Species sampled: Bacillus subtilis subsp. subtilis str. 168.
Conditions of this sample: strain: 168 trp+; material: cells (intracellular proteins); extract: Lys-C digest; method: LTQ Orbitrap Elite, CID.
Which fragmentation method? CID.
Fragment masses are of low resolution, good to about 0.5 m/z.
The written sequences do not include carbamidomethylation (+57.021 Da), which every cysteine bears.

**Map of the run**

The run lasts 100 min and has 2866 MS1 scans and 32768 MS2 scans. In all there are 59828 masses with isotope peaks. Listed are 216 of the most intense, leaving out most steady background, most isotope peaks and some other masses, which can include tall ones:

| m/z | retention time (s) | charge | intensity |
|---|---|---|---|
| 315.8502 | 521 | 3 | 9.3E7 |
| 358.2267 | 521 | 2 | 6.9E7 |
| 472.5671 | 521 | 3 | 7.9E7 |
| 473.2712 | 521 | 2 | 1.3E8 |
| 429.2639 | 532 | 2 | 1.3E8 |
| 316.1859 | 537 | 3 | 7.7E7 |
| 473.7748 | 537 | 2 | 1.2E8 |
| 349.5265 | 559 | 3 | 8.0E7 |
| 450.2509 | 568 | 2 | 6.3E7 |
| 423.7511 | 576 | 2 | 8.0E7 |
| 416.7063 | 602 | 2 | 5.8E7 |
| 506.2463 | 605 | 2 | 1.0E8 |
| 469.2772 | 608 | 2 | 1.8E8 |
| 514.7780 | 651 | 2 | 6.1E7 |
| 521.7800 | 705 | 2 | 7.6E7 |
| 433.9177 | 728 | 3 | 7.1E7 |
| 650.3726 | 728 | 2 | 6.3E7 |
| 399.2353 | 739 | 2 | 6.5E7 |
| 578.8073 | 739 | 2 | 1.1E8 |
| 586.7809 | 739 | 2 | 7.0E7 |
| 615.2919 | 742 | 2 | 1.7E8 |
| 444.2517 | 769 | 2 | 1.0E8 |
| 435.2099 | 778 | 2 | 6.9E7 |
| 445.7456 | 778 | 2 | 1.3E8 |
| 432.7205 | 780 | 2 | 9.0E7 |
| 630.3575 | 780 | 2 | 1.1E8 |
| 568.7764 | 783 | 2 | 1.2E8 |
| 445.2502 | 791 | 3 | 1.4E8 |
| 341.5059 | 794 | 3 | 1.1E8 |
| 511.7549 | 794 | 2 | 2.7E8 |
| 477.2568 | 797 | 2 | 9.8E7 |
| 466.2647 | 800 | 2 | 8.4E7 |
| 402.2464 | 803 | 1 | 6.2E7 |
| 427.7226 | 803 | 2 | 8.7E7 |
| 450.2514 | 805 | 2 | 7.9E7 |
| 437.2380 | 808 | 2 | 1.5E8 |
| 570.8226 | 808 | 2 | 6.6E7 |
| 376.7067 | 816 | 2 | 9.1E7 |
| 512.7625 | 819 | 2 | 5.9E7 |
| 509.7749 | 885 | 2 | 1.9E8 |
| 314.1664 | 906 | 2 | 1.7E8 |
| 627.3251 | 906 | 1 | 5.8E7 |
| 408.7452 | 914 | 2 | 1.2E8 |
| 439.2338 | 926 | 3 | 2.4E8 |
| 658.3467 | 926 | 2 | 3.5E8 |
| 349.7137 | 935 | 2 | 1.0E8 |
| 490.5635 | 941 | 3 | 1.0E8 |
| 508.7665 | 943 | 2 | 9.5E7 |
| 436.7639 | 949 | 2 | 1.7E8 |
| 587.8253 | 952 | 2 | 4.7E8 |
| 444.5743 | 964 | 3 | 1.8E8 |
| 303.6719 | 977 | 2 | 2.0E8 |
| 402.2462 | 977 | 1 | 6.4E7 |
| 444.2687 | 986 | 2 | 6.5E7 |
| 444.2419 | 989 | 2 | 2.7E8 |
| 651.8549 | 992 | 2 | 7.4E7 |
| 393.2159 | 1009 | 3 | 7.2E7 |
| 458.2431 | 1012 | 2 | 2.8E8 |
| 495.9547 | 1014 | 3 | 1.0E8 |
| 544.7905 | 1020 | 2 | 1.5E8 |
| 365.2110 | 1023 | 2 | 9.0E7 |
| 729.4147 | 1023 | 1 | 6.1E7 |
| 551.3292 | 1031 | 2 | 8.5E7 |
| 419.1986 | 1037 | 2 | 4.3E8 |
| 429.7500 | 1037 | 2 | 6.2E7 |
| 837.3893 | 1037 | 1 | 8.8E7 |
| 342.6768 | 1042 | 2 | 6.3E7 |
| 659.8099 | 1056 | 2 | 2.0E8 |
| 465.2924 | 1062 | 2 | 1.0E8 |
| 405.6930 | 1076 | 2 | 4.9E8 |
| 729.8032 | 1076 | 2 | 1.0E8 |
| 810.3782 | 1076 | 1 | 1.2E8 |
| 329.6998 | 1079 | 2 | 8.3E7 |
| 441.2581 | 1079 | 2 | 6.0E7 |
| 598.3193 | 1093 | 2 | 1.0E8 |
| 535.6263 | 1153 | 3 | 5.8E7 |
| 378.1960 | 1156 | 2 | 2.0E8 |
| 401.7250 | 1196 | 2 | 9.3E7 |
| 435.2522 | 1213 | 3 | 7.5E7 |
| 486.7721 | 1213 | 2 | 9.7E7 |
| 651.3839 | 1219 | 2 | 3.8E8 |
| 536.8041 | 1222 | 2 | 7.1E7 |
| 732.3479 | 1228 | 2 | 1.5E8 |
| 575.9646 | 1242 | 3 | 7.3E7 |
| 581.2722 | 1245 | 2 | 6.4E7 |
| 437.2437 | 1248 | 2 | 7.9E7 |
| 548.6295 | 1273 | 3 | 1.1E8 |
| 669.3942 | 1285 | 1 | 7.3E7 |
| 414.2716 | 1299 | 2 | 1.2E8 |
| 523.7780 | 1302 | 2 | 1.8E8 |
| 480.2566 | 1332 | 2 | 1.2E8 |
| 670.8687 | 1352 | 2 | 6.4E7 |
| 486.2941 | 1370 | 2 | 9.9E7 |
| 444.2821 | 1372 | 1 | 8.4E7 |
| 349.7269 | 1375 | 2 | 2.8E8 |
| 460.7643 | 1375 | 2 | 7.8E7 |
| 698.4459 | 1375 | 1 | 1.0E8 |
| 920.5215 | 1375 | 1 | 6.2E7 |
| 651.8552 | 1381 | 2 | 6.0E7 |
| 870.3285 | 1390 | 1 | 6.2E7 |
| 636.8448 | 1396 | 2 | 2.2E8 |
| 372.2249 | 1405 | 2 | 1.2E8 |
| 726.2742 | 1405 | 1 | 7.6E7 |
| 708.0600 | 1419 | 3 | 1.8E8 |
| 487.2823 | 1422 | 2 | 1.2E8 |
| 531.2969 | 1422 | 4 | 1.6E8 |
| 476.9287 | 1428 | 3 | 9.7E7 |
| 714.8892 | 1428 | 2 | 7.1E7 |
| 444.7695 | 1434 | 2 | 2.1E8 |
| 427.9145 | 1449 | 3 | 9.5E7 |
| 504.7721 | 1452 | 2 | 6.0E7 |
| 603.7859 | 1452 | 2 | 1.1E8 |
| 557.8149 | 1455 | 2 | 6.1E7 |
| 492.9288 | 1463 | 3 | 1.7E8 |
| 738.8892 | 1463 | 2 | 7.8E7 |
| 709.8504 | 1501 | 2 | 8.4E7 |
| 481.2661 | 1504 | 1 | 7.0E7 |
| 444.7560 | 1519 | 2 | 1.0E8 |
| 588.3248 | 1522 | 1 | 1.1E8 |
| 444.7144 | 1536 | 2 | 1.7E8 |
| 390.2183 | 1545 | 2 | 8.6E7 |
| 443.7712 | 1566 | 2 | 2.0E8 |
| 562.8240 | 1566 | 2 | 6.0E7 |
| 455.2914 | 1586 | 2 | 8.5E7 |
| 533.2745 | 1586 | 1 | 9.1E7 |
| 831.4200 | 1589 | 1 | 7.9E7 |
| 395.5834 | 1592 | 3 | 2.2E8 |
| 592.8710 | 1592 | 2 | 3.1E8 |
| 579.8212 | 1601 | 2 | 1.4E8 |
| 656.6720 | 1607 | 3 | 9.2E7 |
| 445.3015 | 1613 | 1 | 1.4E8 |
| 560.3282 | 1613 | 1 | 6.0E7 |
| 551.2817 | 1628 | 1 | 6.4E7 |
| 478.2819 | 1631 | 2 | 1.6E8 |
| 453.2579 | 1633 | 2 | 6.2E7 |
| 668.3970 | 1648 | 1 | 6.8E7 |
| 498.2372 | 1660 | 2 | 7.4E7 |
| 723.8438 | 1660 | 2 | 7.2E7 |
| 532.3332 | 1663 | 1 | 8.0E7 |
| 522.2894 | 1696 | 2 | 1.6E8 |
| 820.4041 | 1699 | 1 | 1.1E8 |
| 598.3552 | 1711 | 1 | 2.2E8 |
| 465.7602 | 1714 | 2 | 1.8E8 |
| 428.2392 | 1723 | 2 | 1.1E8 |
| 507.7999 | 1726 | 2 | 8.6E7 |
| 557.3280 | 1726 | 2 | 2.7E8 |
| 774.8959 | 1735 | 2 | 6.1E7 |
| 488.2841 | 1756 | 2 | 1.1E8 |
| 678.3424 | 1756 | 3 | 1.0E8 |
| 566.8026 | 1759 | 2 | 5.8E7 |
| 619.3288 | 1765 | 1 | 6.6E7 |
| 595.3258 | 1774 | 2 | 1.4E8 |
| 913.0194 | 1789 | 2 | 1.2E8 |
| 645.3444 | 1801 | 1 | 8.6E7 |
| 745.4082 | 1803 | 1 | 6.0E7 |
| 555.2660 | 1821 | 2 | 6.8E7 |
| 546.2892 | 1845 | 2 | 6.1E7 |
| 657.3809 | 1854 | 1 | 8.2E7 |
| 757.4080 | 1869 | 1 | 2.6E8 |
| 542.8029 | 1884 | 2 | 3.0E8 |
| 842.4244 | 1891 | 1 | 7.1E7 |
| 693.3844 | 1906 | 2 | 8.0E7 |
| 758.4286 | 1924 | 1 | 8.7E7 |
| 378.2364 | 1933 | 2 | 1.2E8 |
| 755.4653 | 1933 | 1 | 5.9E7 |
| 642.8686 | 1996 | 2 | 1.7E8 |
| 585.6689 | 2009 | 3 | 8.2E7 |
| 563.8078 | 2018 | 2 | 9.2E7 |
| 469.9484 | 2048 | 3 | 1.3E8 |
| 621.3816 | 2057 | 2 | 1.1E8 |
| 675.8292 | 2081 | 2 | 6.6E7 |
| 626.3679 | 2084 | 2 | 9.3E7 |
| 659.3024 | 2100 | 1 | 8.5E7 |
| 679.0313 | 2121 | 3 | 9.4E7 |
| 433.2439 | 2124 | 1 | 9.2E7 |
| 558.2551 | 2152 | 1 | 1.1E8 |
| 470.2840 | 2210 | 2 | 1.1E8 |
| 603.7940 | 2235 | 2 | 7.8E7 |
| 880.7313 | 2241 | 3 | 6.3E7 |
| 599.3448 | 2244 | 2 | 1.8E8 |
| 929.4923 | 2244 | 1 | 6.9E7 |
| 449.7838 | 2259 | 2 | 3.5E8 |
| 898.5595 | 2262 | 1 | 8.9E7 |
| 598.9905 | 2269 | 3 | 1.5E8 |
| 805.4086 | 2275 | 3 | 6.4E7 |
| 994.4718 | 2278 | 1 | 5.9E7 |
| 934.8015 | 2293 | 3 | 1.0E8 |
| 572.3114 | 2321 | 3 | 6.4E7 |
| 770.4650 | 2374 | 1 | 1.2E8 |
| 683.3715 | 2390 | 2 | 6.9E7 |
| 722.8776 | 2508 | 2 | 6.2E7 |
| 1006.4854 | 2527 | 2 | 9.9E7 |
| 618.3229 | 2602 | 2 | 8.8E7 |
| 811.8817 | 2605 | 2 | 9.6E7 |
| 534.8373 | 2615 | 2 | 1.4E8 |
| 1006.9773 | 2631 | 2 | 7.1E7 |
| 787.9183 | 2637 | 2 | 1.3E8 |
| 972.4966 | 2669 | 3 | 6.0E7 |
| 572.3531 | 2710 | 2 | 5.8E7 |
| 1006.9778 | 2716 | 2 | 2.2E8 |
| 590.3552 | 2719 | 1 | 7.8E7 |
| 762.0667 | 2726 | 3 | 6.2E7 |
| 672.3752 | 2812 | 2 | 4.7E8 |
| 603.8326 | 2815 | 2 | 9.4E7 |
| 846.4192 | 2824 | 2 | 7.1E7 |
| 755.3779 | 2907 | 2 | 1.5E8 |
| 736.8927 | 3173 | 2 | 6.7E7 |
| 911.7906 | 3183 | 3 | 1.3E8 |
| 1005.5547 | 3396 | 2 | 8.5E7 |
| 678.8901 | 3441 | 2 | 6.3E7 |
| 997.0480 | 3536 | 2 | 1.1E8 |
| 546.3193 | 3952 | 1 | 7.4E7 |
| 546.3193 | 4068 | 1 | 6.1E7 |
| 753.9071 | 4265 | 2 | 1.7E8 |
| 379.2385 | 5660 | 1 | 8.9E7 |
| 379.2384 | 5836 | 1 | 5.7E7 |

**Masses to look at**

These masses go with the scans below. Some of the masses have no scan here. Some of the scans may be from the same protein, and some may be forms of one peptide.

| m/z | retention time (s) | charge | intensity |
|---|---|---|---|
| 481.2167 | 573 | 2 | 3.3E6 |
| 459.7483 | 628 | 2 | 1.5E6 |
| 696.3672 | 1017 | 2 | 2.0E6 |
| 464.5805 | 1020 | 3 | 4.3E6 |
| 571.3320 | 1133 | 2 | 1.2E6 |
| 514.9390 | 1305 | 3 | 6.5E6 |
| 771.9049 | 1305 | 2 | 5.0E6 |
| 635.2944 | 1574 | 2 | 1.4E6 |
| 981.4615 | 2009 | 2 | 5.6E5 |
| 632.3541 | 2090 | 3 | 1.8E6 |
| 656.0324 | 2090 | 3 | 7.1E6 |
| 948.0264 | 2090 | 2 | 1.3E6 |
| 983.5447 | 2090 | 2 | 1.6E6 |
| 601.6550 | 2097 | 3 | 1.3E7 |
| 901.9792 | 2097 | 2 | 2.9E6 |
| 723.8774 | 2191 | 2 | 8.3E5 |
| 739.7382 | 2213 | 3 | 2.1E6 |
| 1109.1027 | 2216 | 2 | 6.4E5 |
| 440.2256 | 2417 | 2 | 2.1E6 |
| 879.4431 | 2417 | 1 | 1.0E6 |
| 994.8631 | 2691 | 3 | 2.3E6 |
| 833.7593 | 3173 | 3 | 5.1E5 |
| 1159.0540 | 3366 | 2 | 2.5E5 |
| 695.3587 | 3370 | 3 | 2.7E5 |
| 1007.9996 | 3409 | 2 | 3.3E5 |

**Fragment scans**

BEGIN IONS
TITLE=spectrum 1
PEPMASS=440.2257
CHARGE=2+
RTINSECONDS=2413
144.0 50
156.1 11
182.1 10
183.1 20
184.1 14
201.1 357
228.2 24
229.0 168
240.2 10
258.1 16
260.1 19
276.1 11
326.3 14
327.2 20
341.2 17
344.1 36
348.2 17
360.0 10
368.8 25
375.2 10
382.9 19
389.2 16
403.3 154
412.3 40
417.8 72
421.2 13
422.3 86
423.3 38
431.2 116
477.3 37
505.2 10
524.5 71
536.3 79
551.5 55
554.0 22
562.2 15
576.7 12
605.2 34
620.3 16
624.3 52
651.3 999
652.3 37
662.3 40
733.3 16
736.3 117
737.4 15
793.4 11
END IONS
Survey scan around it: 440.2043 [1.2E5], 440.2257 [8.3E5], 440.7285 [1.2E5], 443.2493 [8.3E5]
Top candidate: DIDFELK (confident)
Source protein: Transcription termination/antitermination protein NusG (nusG, Q06795)
Matched peaks: a2 = 201.1, b2 = 229.0, b3 = 344.1, parent-18^2+ = 431.2, y4 = 536.3, y5 = 651.3, y5 13C = 652.3

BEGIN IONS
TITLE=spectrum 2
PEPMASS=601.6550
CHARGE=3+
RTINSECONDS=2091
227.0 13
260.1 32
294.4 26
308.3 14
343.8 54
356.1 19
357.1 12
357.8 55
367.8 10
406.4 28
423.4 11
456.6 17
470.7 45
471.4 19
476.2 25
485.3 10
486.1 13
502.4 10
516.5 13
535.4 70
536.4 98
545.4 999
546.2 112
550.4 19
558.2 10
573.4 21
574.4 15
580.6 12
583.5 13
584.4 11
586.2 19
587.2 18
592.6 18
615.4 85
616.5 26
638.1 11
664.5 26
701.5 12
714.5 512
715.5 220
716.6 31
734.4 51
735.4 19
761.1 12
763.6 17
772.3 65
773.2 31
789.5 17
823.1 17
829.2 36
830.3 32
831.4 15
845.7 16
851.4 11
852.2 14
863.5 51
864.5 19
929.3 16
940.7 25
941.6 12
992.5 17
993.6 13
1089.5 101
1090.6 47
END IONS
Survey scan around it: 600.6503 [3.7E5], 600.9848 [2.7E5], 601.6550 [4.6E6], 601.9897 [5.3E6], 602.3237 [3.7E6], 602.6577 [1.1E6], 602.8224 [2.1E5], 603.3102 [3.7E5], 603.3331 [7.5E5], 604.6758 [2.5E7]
Top candidate: IFRVVVPEEEETDIK (confident)
Source protein: Transcription termination/antitermination protein NusG (nusG, Q06795)
Matched peaks: y2 = 260.1, b6^2+ = 357.8, b7^2+ = 406.4, b8^2+ = 470.7, y4 = 476.2, b9^2+ = 535.4, y9-18^2+ = 536.4, y9^2+ = 545.4, b5 = 615.4, b5 13C = 616.5, b11^2+ = 664.5, b6 = 714.5, b6 13C = 715.5, y6 = 734.4, y6 13C = 735.4, b14^2+ = 829.2, y7 = 863.5, y7 13C = 864.5, b8 = 940.7, b8 13C = 941.6, y9 = 1089.5, y9 13C = 1090.6

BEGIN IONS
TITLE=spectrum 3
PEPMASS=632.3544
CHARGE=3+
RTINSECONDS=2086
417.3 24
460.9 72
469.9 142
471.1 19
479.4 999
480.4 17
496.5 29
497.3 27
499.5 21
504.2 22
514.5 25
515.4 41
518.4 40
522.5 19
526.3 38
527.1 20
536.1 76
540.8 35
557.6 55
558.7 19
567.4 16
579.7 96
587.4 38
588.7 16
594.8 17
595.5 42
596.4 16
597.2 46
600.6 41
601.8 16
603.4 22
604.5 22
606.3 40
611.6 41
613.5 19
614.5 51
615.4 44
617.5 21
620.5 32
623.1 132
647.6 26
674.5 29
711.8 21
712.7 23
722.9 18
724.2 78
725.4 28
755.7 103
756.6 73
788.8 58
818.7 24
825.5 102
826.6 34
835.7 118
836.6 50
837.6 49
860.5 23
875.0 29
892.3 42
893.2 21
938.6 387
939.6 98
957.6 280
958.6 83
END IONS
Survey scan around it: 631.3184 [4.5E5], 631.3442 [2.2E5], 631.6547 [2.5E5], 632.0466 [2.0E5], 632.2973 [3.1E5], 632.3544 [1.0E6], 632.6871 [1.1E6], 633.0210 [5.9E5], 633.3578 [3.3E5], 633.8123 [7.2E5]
Top candidate: GSGSKPTPLLPGEAETILK (confident)
Source protein: Transcription termination/antitermination protein NusG (nusG, Q06795)
Matched peaks: b5 = 417.3, b10^2+ = 469.9, y9^2+ = 479.4, b6 = 514.5, y5 = 603.4, y6 = 674.5, b9 = 825.5, b9 13C = 826.6, y8 = 860.5, b10 = 938.6, b10 13C = 939.6, y9 = 957.6, y9 13C = 958.6

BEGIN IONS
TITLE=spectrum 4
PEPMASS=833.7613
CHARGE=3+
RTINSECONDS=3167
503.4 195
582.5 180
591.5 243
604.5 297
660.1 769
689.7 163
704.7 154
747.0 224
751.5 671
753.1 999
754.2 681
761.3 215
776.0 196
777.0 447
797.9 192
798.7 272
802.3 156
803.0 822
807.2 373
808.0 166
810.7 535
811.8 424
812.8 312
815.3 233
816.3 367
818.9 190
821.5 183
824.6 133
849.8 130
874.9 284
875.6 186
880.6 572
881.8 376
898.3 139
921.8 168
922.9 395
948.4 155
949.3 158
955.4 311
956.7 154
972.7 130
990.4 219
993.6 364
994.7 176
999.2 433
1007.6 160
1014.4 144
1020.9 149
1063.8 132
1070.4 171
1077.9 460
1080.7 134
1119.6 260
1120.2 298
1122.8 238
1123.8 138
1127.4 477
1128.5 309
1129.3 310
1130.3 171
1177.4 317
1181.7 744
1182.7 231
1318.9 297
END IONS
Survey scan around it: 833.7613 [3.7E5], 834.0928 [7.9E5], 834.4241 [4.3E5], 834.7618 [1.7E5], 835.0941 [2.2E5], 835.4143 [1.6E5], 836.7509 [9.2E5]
Top candidate: VFVNMFGRETPVELEFTQIDK (confident)
Source protein: Transcription termination/antitermination protein NusG (nusG, Q06795)
Matched peaks: y4 = 503.4, b5 or b10^2+ = 591.5, y5 = 604.5, y11^2+ = 660.1, b12^2+ = 689.7, y6 = 751.5, b14^2+ = 810.7, b15^2+ = 874.9, y7 = 880.6, b16^2+ = 948.4, y16^2+ = 955.4, y8 = 993.6, y8 13C = 994.7, b17^2+ = 999.2, y17^2+ = 1020.9, y18^2+ = 1077.9, b9 = 1080.7, b19^2+ = 1119.6, y9 = 1122.8, y9 13C = 1123.8, y19^2+ = 1127.4, b20^2+ = 1177.4, b10 = 1181.7, b10 13C = 1182.7, y11 = 1318.9

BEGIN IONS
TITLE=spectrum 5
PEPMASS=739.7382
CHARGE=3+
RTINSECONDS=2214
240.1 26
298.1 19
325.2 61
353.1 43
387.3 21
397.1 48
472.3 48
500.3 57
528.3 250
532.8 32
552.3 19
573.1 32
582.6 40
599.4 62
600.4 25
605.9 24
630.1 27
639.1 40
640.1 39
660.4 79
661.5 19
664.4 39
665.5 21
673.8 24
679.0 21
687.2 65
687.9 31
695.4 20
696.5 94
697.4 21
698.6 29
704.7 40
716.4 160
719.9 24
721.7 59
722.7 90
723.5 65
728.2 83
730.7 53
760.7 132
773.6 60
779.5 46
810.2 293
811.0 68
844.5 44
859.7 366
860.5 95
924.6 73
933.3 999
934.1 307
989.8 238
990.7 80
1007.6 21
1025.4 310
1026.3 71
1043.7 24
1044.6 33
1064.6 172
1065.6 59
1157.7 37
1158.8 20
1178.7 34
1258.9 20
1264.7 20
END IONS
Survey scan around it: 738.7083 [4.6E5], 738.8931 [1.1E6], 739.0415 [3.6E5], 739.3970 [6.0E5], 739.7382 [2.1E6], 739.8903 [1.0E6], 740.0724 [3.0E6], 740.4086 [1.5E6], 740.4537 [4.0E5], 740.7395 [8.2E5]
Top candidate: APAIFVVQNNRYAISTPVEK (confident)
Source protein: Pyruvate dehydrogenase E1 component subunit alpha (pdhA, P21881)
Matched peaks: b3 = 240.1, b4 = 353.1, y7^2+ = 387.3, y4 = 472.3, b5 = 500.3, b10^2+ = 528.3, y10^2+ = 582.6, b6 = 599.4, b6 13C = 600.4, b11^2+ = 605.9, y6 = 660.4, y6 13C = 661.5, y12^2+ = 696.5, b7 = 698.6, y19^3+ = 716.4, b13^2+ = 722.7, y13^2+ = 760.7, y7 = 773.6, b14^2+ = 779.5, y14^2+ = 810.2, y8 = 844.5, y15^2+ = 859.7, y16^2+ = 933.3, y17^2+ = 989.8, y9 = 1007.6, y18^2+ = 1025.4, y19-18^2+ = 1064.6

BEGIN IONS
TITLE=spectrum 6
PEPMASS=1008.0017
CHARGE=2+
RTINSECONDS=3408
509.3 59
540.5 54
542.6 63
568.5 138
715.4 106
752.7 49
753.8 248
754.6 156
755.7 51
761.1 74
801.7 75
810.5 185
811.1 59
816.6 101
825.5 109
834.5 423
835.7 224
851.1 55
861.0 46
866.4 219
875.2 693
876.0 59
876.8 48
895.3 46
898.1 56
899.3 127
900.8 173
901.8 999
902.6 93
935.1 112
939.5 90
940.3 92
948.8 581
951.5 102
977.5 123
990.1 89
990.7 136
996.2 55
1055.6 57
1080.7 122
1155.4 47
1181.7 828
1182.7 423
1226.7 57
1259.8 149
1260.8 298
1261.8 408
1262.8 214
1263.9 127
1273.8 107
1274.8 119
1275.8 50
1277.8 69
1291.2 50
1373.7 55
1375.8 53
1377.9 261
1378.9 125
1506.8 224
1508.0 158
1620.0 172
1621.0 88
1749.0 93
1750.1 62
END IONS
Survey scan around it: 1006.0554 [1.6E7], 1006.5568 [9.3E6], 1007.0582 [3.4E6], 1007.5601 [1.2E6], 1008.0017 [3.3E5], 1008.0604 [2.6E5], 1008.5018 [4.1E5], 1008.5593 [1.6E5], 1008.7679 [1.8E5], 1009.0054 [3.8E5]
Relative to scan 4, the neutral mass is about 484.27 Da lighter. Recurring here: that scan's b9, b10, b14^2+, b15^2+ and b16^2+. Moved by the same mass: scan 4's y8 to 509.3 (y4 here), y11 to 834.5 (y7 here).
Top candidate: VFVNMFGRETPVELEFT (confident)
Source protein: Transcription termination/antitermination protein NusG (nusG, Q06795)
Matched peaks: y4 = 509.3, b14^2+ = 810.5, y7-18 = 816.6, y7 = 834.5, b15^2+ = 875.2, b16^2+ = 948.8, b8 = 951.5, b9 = 1080.7, b10 = 1181.7, b10 13C = 1182.7, y11-18 = 1259.8, b11-18 = 1260.8, y11 = 1277.8, b12 = 1377.9, b12 13C = 1378.9, b13 = 1506.8, b13 13C = 1508.0, b14 = 1620.0, b14 13C = 1621.0, b15 = 1749.0, b15 13C = 1750.1

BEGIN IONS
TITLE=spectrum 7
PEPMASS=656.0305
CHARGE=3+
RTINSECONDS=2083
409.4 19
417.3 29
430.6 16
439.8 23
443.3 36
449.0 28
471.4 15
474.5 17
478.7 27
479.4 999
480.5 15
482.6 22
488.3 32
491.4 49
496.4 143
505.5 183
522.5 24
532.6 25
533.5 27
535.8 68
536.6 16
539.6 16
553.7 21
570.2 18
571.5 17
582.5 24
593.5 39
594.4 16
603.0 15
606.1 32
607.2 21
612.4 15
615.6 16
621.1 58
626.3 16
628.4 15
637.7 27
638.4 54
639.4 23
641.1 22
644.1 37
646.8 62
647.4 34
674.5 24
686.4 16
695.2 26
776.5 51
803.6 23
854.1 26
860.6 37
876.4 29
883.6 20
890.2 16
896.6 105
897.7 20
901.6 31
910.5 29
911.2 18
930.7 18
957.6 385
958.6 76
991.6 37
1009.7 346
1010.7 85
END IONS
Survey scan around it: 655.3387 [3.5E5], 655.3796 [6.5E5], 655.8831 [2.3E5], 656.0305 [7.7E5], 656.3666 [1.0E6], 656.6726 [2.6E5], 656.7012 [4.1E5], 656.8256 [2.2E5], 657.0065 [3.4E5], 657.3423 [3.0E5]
Compared with scan 3, the neutral mass is about 71.03 Da heavier. The two peak together, so the shorter may have broken off the longer in the ion source. Recurring here: scan 3's y6, y8, y9 and y9^2+. Shifted by that mass, divided by the ion's charge: scan 3's b5 to 488.3 (b6 here), b9 to 896.6 (b10 here), b10 to 1009.7 (b11 here), b10^2+ to 505.5 (b11^2+ here).
Top candidate: AGSGSKPTPLLPGEAETILK (confident)
Source protein: Transcription termination/antitermination protein NusG (nusG, Q06795)
Matched peaks: b10^2+ = 449.0, y9^2+ = 479.4, b6 = 488.3, b11-18^2+ = 496.4, b11^2+ = 505.5, b13^2+ = 582.5, y12^2+ = 641.1, y6 = 674.5, y7 = 803.6, b18^2+ = 854.1, y8 = 860.6, b10 = 896.6, b10 13C = 897.7, y9 = 957.6, y9 13C = 958.6, b11-18 = 991.6, b11 = 1009.7, b11 13C = 1010.7

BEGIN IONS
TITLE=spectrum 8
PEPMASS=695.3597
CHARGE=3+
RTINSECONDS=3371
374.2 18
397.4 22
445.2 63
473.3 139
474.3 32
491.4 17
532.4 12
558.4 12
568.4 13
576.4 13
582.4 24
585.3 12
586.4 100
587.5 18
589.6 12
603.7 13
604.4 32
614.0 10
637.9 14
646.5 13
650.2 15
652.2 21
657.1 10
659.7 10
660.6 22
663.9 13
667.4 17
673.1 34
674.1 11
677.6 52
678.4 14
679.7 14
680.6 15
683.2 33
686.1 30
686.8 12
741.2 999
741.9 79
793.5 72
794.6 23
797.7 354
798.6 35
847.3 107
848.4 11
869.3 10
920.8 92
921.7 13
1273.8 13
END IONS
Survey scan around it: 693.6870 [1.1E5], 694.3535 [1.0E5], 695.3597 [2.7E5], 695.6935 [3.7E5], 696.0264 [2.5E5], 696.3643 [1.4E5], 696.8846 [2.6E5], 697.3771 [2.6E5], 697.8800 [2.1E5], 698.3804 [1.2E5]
Top candidate: EDFVLPGYRDVPQLIWH (confident)
Source protein: Pyruvate dehydrogenase E1 component subunit alpha (pdhA, P21881)
Matched peaks: y6^2+ = 397.4, b4-18 = 473.3, b4-18 13C = 474.3, y9^2+ = 582.4, b5-18 = 586.4, b5-18 13C = 587.5, b5 = 604.4, b12-18^2+ = 686.1, y12^2+ = 741.2, y6 = 793.5, y6 13C = 794.6, y13^2+ = 797.7, y14^2+ = 847.3, y15^2+ = 920.8

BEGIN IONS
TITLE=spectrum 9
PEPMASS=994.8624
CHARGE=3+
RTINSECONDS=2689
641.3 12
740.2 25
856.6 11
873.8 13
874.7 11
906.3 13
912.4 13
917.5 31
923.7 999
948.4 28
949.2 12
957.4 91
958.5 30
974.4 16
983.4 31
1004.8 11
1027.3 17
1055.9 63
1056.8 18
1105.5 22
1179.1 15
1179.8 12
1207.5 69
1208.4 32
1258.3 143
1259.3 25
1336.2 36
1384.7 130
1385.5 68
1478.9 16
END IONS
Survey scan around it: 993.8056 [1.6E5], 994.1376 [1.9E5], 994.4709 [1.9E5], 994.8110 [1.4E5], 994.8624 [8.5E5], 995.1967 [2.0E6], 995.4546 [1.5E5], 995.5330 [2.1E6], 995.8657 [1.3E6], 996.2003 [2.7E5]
Top candidate: NTPGVTGFVGSAGSGSKPTPLLPGEAETILK (probable)
Source protein: Transcription termination/antitermination protein NusG (nusG, Q06795)
Matched peaks: y14^2+ = 740.2, y29^3+ = 923.7, y9 or b21^2+ = 957.4, y20^2+ = 983.4, y22^2+ = 1055.9, y23^2+ = 1105.5, y25^2+ = 1207.5, y28^2+ = 1336.2, y29^2+ = 1384.7

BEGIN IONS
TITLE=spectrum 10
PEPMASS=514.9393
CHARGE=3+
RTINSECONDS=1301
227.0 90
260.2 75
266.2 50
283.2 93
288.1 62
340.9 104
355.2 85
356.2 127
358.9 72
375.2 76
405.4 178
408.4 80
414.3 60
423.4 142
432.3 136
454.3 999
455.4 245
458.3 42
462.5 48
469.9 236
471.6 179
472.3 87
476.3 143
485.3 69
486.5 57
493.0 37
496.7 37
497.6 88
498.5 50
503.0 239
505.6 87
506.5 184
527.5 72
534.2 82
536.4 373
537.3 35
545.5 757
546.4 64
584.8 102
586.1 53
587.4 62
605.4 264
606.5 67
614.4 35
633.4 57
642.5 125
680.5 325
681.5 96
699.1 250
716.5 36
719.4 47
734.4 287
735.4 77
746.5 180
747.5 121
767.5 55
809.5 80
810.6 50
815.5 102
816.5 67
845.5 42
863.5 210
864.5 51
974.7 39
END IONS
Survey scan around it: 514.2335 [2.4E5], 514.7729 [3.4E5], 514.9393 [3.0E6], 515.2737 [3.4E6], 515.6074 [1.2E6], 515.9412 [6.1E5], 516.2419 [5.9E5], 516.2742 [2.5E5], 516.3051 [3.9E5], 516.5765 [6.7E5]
Compared with scan 2, this peptide measures about 260.15 Da lighter. Shared peaks include that scan's y2, y4, y6, y7 and y9^2+. Moved by the same mass, divided by the ion's charge: that scan's b5 to 355.2 (b3 here), b6 to 454.3 (b4 here), b8 to 680.5 (b6 here), b8^2+ to 340.9 (b6^2+ here), b9^2+ to 405.4 (b7^2+ here).
Top candidate: RVVVPEEEETDIK (confident)
Source protein: Transcription termination/antitermination protein NusG (nusG, Q06795)
Matched peaks: y2 = 260.2, b6^2+ = 340.9, b3 = 355.2, y3 = 375.2, b7^2+ = 405.4, y7-18^2+ = 423.4, y7^2+ = 432.3, b4 = 454.3, b4 13C = 455.4, y4-18 = 458.3, b8^2+ = 469.9, y4 = 476.3, y8^2+ = 496.7, b9^2+ = 534.2, y9-18^2+ = 536.4, y9^2+ = 545.5, b10^2+ = 584.8, y5-18 = 587.4, y5 = 605.4, y5 13C = 606.5, b11-18^2+ = 633.4, b11^2+ = 642.5, b6 = 680.5, b6 13C = 681.5, b12^2+ = 699.1, y6 = 734.4, y6 13C = 735.4, b7 = 809.5, b7 13C = 810.6, y7-18 = 845.5, y7 = 863.5, y7 13C = 864.5

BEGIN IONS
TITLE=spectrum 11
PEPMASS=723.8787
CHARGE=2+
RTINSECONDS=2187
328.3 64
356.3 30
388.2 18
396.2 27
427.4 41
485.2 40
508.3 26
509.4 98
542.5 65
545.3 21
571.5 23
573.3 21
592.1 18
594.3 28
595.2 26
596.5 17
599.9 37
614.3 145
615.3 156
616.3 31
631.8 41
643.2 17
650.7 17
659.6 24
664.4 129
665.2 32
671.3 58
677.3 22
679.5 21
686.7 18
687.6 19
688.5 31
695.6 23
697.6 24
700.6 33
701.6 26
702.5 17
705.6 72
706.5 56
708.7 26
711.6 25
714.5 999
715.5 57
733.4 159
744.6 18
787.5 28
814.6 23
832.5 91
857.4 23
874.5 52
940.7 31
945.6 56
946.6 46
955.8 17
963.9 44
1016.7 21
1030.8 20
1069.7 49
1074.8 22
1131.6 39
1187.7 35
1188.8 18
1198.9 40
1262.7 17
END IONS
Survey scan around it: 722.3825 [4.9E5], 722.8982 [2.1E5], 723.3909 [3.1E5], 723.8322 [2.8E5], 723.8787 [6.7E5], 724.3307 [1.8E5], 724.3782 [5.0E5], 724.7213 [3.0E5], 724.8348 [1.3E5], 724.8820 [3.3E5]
Compared with scan 2, the neutral mass is about 356.20 Da lighter. Shared peaks include scan 2's b5, b6, b8 and b11^2+. Moved by the same mass: that scan's y9 to 733.4 (y6 here).
Top candidate: IFRVVVPEEEET (confident)
Source protein: Transcription termination/antitermination protein NusG (nusG, Q06795)
Matched peaks: b5 = 615.3, b5 13C = 616.3, b11^2+ = 664.4, b6-17 = 697.6, b6 = 714.5, b6 13C = 715.5, y6 = 733.4, y7 = 832.5, b8 = 940.7, b9 = 1069.7, b10 = 1198.9

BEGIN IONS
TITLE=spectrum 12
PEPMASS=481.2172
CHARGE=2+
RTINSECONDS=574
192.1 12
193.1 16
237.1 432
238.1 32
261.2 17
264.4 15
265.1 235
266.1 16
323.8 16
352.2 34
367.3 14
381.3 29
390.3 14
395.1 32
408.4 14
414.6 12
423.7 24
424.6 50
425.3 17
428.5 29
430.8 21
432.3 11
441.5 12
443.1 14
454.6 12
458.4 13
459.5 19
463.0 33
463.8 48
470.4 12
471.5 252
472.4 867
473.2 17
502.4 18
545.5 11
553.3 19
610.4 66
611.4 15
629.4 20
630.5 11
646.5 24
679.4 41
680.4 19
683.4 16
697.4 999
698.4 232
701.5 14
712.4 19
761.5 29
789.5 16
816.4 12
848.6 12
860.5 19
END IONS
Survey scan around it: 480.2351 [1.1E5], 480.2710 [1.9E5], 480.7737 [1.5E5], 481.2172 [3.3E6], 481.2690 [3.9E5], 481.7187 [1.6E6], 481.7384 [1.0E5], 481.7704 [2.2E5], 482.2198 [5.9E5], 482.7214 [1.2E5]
Top candidate: TYSGYENK (confident)
Source protein: Transcription termination/antitermination protein NusG (nusG, Q06795)
Matched peaks: a2 = 237.1, b2 = 265.1, b3 = 352.2, a4 = 381.3, y7^2+ = 430.8, parent-18^2+ = 472.4, y5 = 610.4, y5 13C = 611.4, y6-18 = 679.4, y6 = 697.4, y6 13C = 698.4

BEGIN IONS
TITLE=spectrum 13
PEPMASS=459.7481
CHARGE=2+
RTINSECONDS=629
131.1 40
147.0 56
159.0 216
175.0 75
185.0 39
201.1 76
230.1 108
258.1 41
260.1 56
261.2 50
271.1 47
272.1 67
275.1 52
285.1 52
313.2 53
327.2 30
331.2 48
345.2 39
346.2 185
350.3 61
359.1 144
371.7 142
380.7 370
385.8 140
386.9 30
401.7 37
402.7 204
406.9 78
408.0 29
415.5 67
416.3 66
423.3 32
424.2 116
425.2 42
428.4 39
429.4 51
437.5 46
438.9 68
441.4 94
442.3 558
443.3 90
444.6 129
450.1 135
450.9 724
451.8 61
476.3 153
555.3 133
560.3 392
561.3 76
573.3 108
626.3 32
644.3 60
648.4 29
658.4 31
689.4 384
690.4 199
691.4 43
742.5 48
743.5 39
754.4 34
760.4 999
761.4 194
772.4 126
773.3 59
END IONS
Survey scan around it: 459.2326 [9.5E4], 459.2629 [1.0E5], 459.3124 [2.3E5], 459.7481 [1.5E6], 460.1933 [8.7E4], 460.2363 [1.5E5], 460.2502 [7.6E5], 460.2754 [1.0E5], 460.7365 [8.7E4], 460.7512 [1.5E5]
Top candidate: SAAETIAQK (confident)
Source protein: Pyruvate dehydrogenase E1 component subunit alpha (pdhA, P21881)
Matched peaks: a2 = 131.1, y1 = 147.0, b2 = 159.0, b3 = 230.1, y2-17 = 258.1, y2 = 275.1, a4 = 331.2, y6^2+ = 345.2, y3 = 346.2, b4 = 359.1, y7-18^2+ = 371.7, y7^2+ = 380.7, y8^2+ = 416.3, y4-17 or b5-18 = 442.3, parent-18^2+ = 450.9, b6-18 = 555.3, y5 = 560.3, y5 13C = 561.3, b6 = 573.3, b7-18 = 626.3, b7 = 644.3, y6 = 689.4, y6 13C = 690.4, b8-18 = 754.4, y7 = 760.4, y7 13C = 761.4, b8 = 772.4, b8 13C = 773.3

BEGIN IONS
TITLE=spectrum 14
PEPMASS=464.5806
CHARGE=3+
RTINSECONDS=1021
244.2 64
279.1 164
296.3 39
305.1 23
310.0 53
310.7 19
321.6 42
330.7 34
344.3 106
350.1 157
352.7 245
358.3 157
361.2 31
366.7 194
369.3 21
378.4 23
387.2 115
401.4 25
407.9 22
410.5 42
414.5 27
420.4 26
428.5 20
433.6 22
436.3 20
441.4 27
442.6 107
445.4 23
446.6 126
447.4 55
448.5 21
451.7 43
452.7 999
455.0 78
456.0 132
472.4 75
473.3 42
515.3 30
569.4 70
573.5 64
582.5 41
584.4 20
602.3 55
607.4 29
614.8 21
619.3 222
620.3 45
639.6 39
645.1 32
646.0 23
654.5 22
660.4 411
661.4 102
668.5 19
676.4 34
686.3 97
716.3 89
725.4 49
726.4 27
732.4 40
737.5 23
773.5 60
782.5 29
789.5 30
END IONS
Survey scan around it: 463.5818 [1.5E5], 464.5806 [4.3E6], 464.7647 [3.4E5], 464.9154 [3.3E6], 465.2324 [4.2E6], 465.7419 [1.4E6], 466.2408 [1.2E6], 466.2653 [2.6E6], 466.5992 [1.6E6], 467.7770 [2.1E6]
Compared with scan 5, the neutral mass is about 825.47 Da lighter. The peaks in common include scan 5's y4, y6, y7 and y7^2+. Shifted by that mass, divided by the ion's charge: scan 5's b14^2+ to 366.7 (b6^2+ here).
Top candidate: NNRYAISTPVEK (confident)
Source protein: Pyruvate dehydrogenase E1 component subunit alpha (pdhA, P21881)
Matched peaks: b6^2+ = 366.7, y7^2+ = 387.2, y4 = 472.4, b5 = 619.3, b5 13C = 620.3, y6 = 660.4, y6 13C = 661.4, b6 = 732.4, y7 = 773.5

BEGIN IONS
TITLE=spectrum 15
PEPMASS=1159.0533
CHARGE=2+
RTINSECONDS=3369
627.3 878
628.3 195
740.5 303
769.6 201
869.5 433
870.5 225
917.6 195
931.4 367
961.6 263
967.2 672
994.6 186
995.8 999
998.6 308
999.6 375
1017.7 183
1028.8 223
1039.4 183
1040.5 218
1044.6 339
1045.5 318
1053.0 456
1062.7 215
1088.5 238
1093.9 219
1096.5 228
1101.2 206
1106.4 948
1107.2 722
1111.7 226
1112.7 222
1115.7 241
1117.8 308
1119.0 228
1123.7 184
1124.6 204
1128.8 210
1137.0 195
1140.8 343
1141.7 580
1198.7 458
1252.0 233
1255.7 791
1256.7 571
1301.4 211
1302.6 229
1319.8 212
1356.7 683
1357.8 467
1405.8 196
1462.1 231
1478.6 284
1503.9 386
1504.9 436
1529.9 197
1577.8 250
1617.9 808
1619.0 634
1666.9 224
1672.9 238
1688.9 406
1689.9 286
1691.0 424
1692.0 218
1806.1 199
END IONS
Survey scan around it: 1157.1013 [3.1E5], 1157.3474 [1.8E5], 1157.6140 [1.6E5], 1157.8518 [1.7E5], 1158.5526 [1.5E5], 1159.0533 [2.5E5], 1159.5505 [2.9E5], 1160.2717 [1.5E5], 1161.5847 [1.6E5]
Top candidate: VIDGPFANFTGSIEEIDYDKS (confident)
Source protein: Transcription termination/antitermination protein NusG (nusG, Q06795)
Matched peaks: y5 = 627.3, y5 13C = 628.3, y6 = 740.5, y7 = 869.5, y7 13C = 870.5, b9 = 961.6, y17^2+ = 967.2, y18^2+ = 995.8, y8 = 998.6, y19^2+ = 1053.0, b10 = 1062.7, y9 = 1111.7, y10 = 1198.7, y11 = 1255.7, y11 13C = 1256.7, b13 = 1319.8, y12 = 1356.7, y12 13C = 1357.8, y13 = 1503.9, y13 13C = 1504.9, b15 = 1577.8, y14 = 1617.9, y14 13C = 1619.0, b16-18 = 1672.9, y15 = 1688.9, y15 13C = 1689.9, b16 = 1691.0, b16 13C = 1692.0, b17 = 1806.1

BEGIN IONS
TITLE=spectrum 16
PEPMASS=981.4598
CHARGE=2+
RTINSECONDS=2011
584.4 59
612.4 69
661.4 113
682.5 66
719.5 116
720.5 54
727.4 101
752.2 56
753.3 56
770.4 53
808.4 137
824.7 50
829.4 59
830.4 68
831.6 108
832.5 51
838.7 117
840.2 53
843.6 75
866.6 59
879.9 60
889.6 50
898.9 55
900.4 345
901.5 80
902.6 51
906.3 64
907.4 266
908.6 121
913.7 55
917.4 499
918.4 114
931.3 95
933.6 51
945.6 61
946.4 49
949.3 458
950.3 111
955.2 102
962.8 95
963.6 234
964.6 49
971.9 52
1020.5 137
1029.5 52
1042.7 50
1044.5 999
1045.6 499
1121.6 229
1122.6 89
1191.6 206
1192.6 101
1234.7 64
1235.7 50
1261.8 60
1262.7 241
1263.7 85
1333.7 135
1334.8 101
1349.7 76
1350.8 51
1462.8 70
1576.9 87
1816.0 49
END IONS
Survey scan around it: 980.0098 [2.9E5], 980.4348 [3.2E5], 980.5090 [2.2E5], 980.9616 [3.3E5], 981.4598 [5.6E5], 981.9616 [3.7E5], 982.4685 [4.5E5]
Top candidate: GEVVNEAAM[Oxidation]PDLTDDQLK as its M+1 isotope (likely); alternatively GEVVN[Deamidated]EAAM[Oxidation]PDLTDDQLK (unlikely)
Source protein: Pyruvate dehydrogenase E1 component subunit alpha (pdhA, P21881)
Matched peaks under the best match: b7-17 = 682.5, y6 = 719.5, y6 13C = 720.5, b8-17 = 753.3, b8 = 770.4, y15-18^2+ = 829.4, y7 = 832.5, y15^2+ = 838.7, b9-17 = 900.4, b9-17 13C = 901.5, b9 = 917.4, b9 13C = 918.4, y9 = 1044.5, y9 13C = 1045.6, y10 = 1191.6, y10 13C = 1192.6, y11 = 1262.7, y11 13C = 1263.7, y12 = 1333.7, y12 13C = 1334.8, y13 = 1462.8, y14 = 1576.9

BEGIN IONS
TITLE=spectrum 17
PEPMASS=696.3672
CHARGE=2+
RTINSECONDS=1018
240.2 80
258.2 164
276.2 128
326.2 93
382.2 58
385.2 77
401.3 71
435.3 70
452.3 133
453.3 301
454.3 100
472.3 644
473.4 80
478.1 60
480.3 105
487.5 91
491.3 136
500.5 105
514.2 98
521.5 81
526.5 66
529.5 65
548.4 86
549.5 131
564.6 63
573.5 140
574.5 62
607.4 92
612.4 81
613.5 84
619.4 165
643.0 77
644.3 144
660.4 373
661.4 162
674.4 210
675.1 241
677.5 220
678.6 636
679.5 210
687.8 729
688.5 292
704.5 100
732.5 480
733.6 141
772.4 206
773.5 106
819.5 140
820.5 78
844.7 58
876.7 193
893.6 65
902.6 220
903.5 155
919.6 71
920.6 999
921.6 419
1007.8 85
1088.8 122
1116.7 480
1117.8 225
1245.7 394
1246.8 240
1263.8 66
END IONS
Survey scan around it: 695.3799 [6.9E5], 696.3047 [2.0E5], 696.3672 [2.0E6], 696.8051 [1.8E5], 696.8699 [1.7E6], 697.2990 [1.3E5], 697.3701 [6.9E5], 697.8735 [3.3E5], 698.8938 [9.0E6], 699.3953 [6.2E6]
Same neutral mass as scan 14, in a different charge state and at about the same time. Shared peaks include scan 14's b5, b6, y4, y6 and y7.
Top candidate: NNRYAISTPVEK (confident)
Source protein: Pyruvate dehydrogenase E1 component subunit alpha (pdhA, P21881)
Matched peaks: y2-18 = 258.2, y2 = 276.2, b3 = 385.2, y4 = 472.3, y4 13C = 473.4, b4 = 548.4, y5 = 573.5, y5 13C = 574.5, b5 = 619.4, y6 = 660.4, y6 13C = 661.4, parent-18^2+ = 687.8, a6 = 704.5, b6 = 732.5, b6 13C = 733.6, y7 = 773.5, b7 = 819.5, b7 13C = 820.5, y8 = 844.7, b8-18 = 902.6, b8 = 920.6, b8 13C = 921.6, b10 = 1116.7, b10 13C = 1117.8, b11 = 1245.7, b11 13C = 1246.8

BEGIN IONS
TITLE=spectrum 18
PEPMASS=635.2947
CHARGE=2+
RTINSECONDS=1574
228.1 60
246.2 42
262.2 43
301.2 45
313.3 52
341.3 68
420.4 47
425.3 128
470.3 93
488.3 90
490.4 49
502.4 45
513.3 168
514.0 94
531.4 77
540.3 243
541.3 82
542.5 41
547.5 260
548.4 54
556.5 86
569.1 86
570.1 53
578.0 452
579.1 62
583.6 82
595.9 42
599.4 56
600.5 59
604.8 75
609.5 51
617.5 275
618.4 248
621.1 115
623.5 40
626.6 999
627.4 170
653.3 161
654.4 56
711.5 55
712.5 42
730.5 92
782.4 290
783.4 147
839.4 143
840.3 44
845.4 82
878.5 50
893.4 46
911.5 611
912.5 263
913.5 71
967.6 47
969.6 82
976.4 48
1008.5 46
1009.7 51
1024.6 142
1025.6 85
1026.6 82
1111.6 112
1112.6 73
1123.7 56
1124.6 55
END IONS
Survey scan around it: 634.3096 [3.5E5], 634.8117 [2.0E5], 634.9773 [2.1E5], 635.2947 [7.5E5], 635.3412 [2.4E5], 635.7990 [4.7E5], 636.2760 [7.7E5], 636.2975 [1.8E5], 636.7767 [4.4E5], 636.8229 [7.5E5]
Top candidate: TGSIEEIDYDK (confident)
Source protein: Transcription termination/antitermination protein NusG (nusG, Q06795)
Matched peaks: b3-18 = 228.1, b3 = 246.2, y2 = 262.2, b4-18 = 341.3, y3 = 425.3, b5-18 = 470.3, b5 = 488.3, y4 = 540.3, y4 13C = 541.3, y9-18^2+ = 547.5, y9^2+ = 556.5, b6-18 = 599.4, b6 = 617.5, parent-18^2+ = 626.6, y5 = 653.3, y5 13C = 654.4, b7 = 730.5, y6 = 782.4, y6 13C = 783.4, b8 = 845.4, y7-18 = 893.4, y7 = 911.5, y7 13C = 912.5, b9 = 1008.5, y8 = 1024.6, y8 13C = 1025.6, y9 = 1111.6, y9 13C = 1112.6, b10 = 1123.7

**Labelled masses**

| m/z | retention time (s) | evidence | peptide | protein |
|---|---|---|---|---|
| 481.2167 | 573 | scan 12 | TYSGYENK | nusG |
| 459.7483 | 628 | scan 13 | SAAETIAQK | pdhA |
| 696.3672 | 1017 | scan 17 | NNRYAISTPVEK | pdhA |
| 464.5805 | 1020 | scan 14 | NNRYAISTPVEK | pdhA |
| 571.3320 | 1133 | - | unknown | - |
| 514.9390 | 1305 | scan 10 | RVVVPEEEETDIK | nusG |
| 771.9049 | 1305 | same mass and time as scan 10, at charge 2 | RVVVPEEEETDIK | nusG |
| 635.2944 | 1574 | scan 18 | TGSIEEIDYDK | nusG |
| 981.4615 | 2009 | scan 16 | GEVVNEAAM[Oxidation]PDLTDDQLK as its M+1 isotope (uncertain) | pdhA |
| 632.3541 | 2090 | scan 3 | GSGSKPTPLLPGEAETILK | nusG |
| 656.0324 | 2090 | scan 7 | AGSGSKPTPLLPGEAETILK | nusG |
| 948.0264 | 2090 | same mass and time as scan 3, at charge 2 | GSGSKPTPLLPGEAETILK | nusG |
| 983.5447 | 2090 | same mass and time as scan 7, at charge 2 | AGSGSKPTPLLPGEAETILK | nusG |
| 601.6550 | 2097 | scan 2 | IFRVVVPEEEETDIK | nusG |
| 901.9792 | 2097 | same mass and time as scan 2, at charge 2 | IFRVVVPEEEETDIK | nusG |
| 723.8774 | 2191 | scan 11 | IFRVVVPEEEET | nusG |
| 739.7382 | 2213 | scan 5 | APAIFVVQNNRYAISTPVEK | pdhA |
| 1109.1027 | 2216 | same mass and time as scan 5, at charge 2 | APAIFVVQNNRYAISTPVEK | pdhA |
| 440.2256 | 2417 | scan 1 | DIDFELK | nusG |
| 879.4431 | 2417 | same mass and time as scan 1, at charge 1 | DIDFELK | nusG |
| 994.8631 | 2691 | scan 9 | NTPGVTGFVGSAGSGSKPTPLLPGEAETILK | nusG |
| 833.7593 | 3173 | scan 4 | VFVNMFGRETPVELEFTQIDK | nusG |
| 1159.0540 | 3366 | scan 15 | VIDGPFANFTGSIEEIDYDKS | nusG |
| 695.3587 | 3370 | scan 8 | EDFVLPGYRDVPQLIWH | pdhA |
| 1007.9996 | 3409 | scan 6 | VFVNMFGRETPVELEFT | nusG |

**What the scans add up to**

- Scans 1, 2, 3, 4, 6, 7, 9, 10, 11, 12, 15 and 18: 12 peptides of Transcription termination/antitermination protein NusG (nusG, Q06795). These scans cover residues 10-17, 35-49, 81-111, 121-127, 132-152 and 156-176 of its 177 residues.
- Scans 5, 8, 13, 14, 16 and 17: 5 peptides of Pyruvate dehydrogenase E1 component subunit alpha (pdhA, P21881). These scans cover residues 33-50, 98-114, 196-215 and 217-225 of its 371 residues.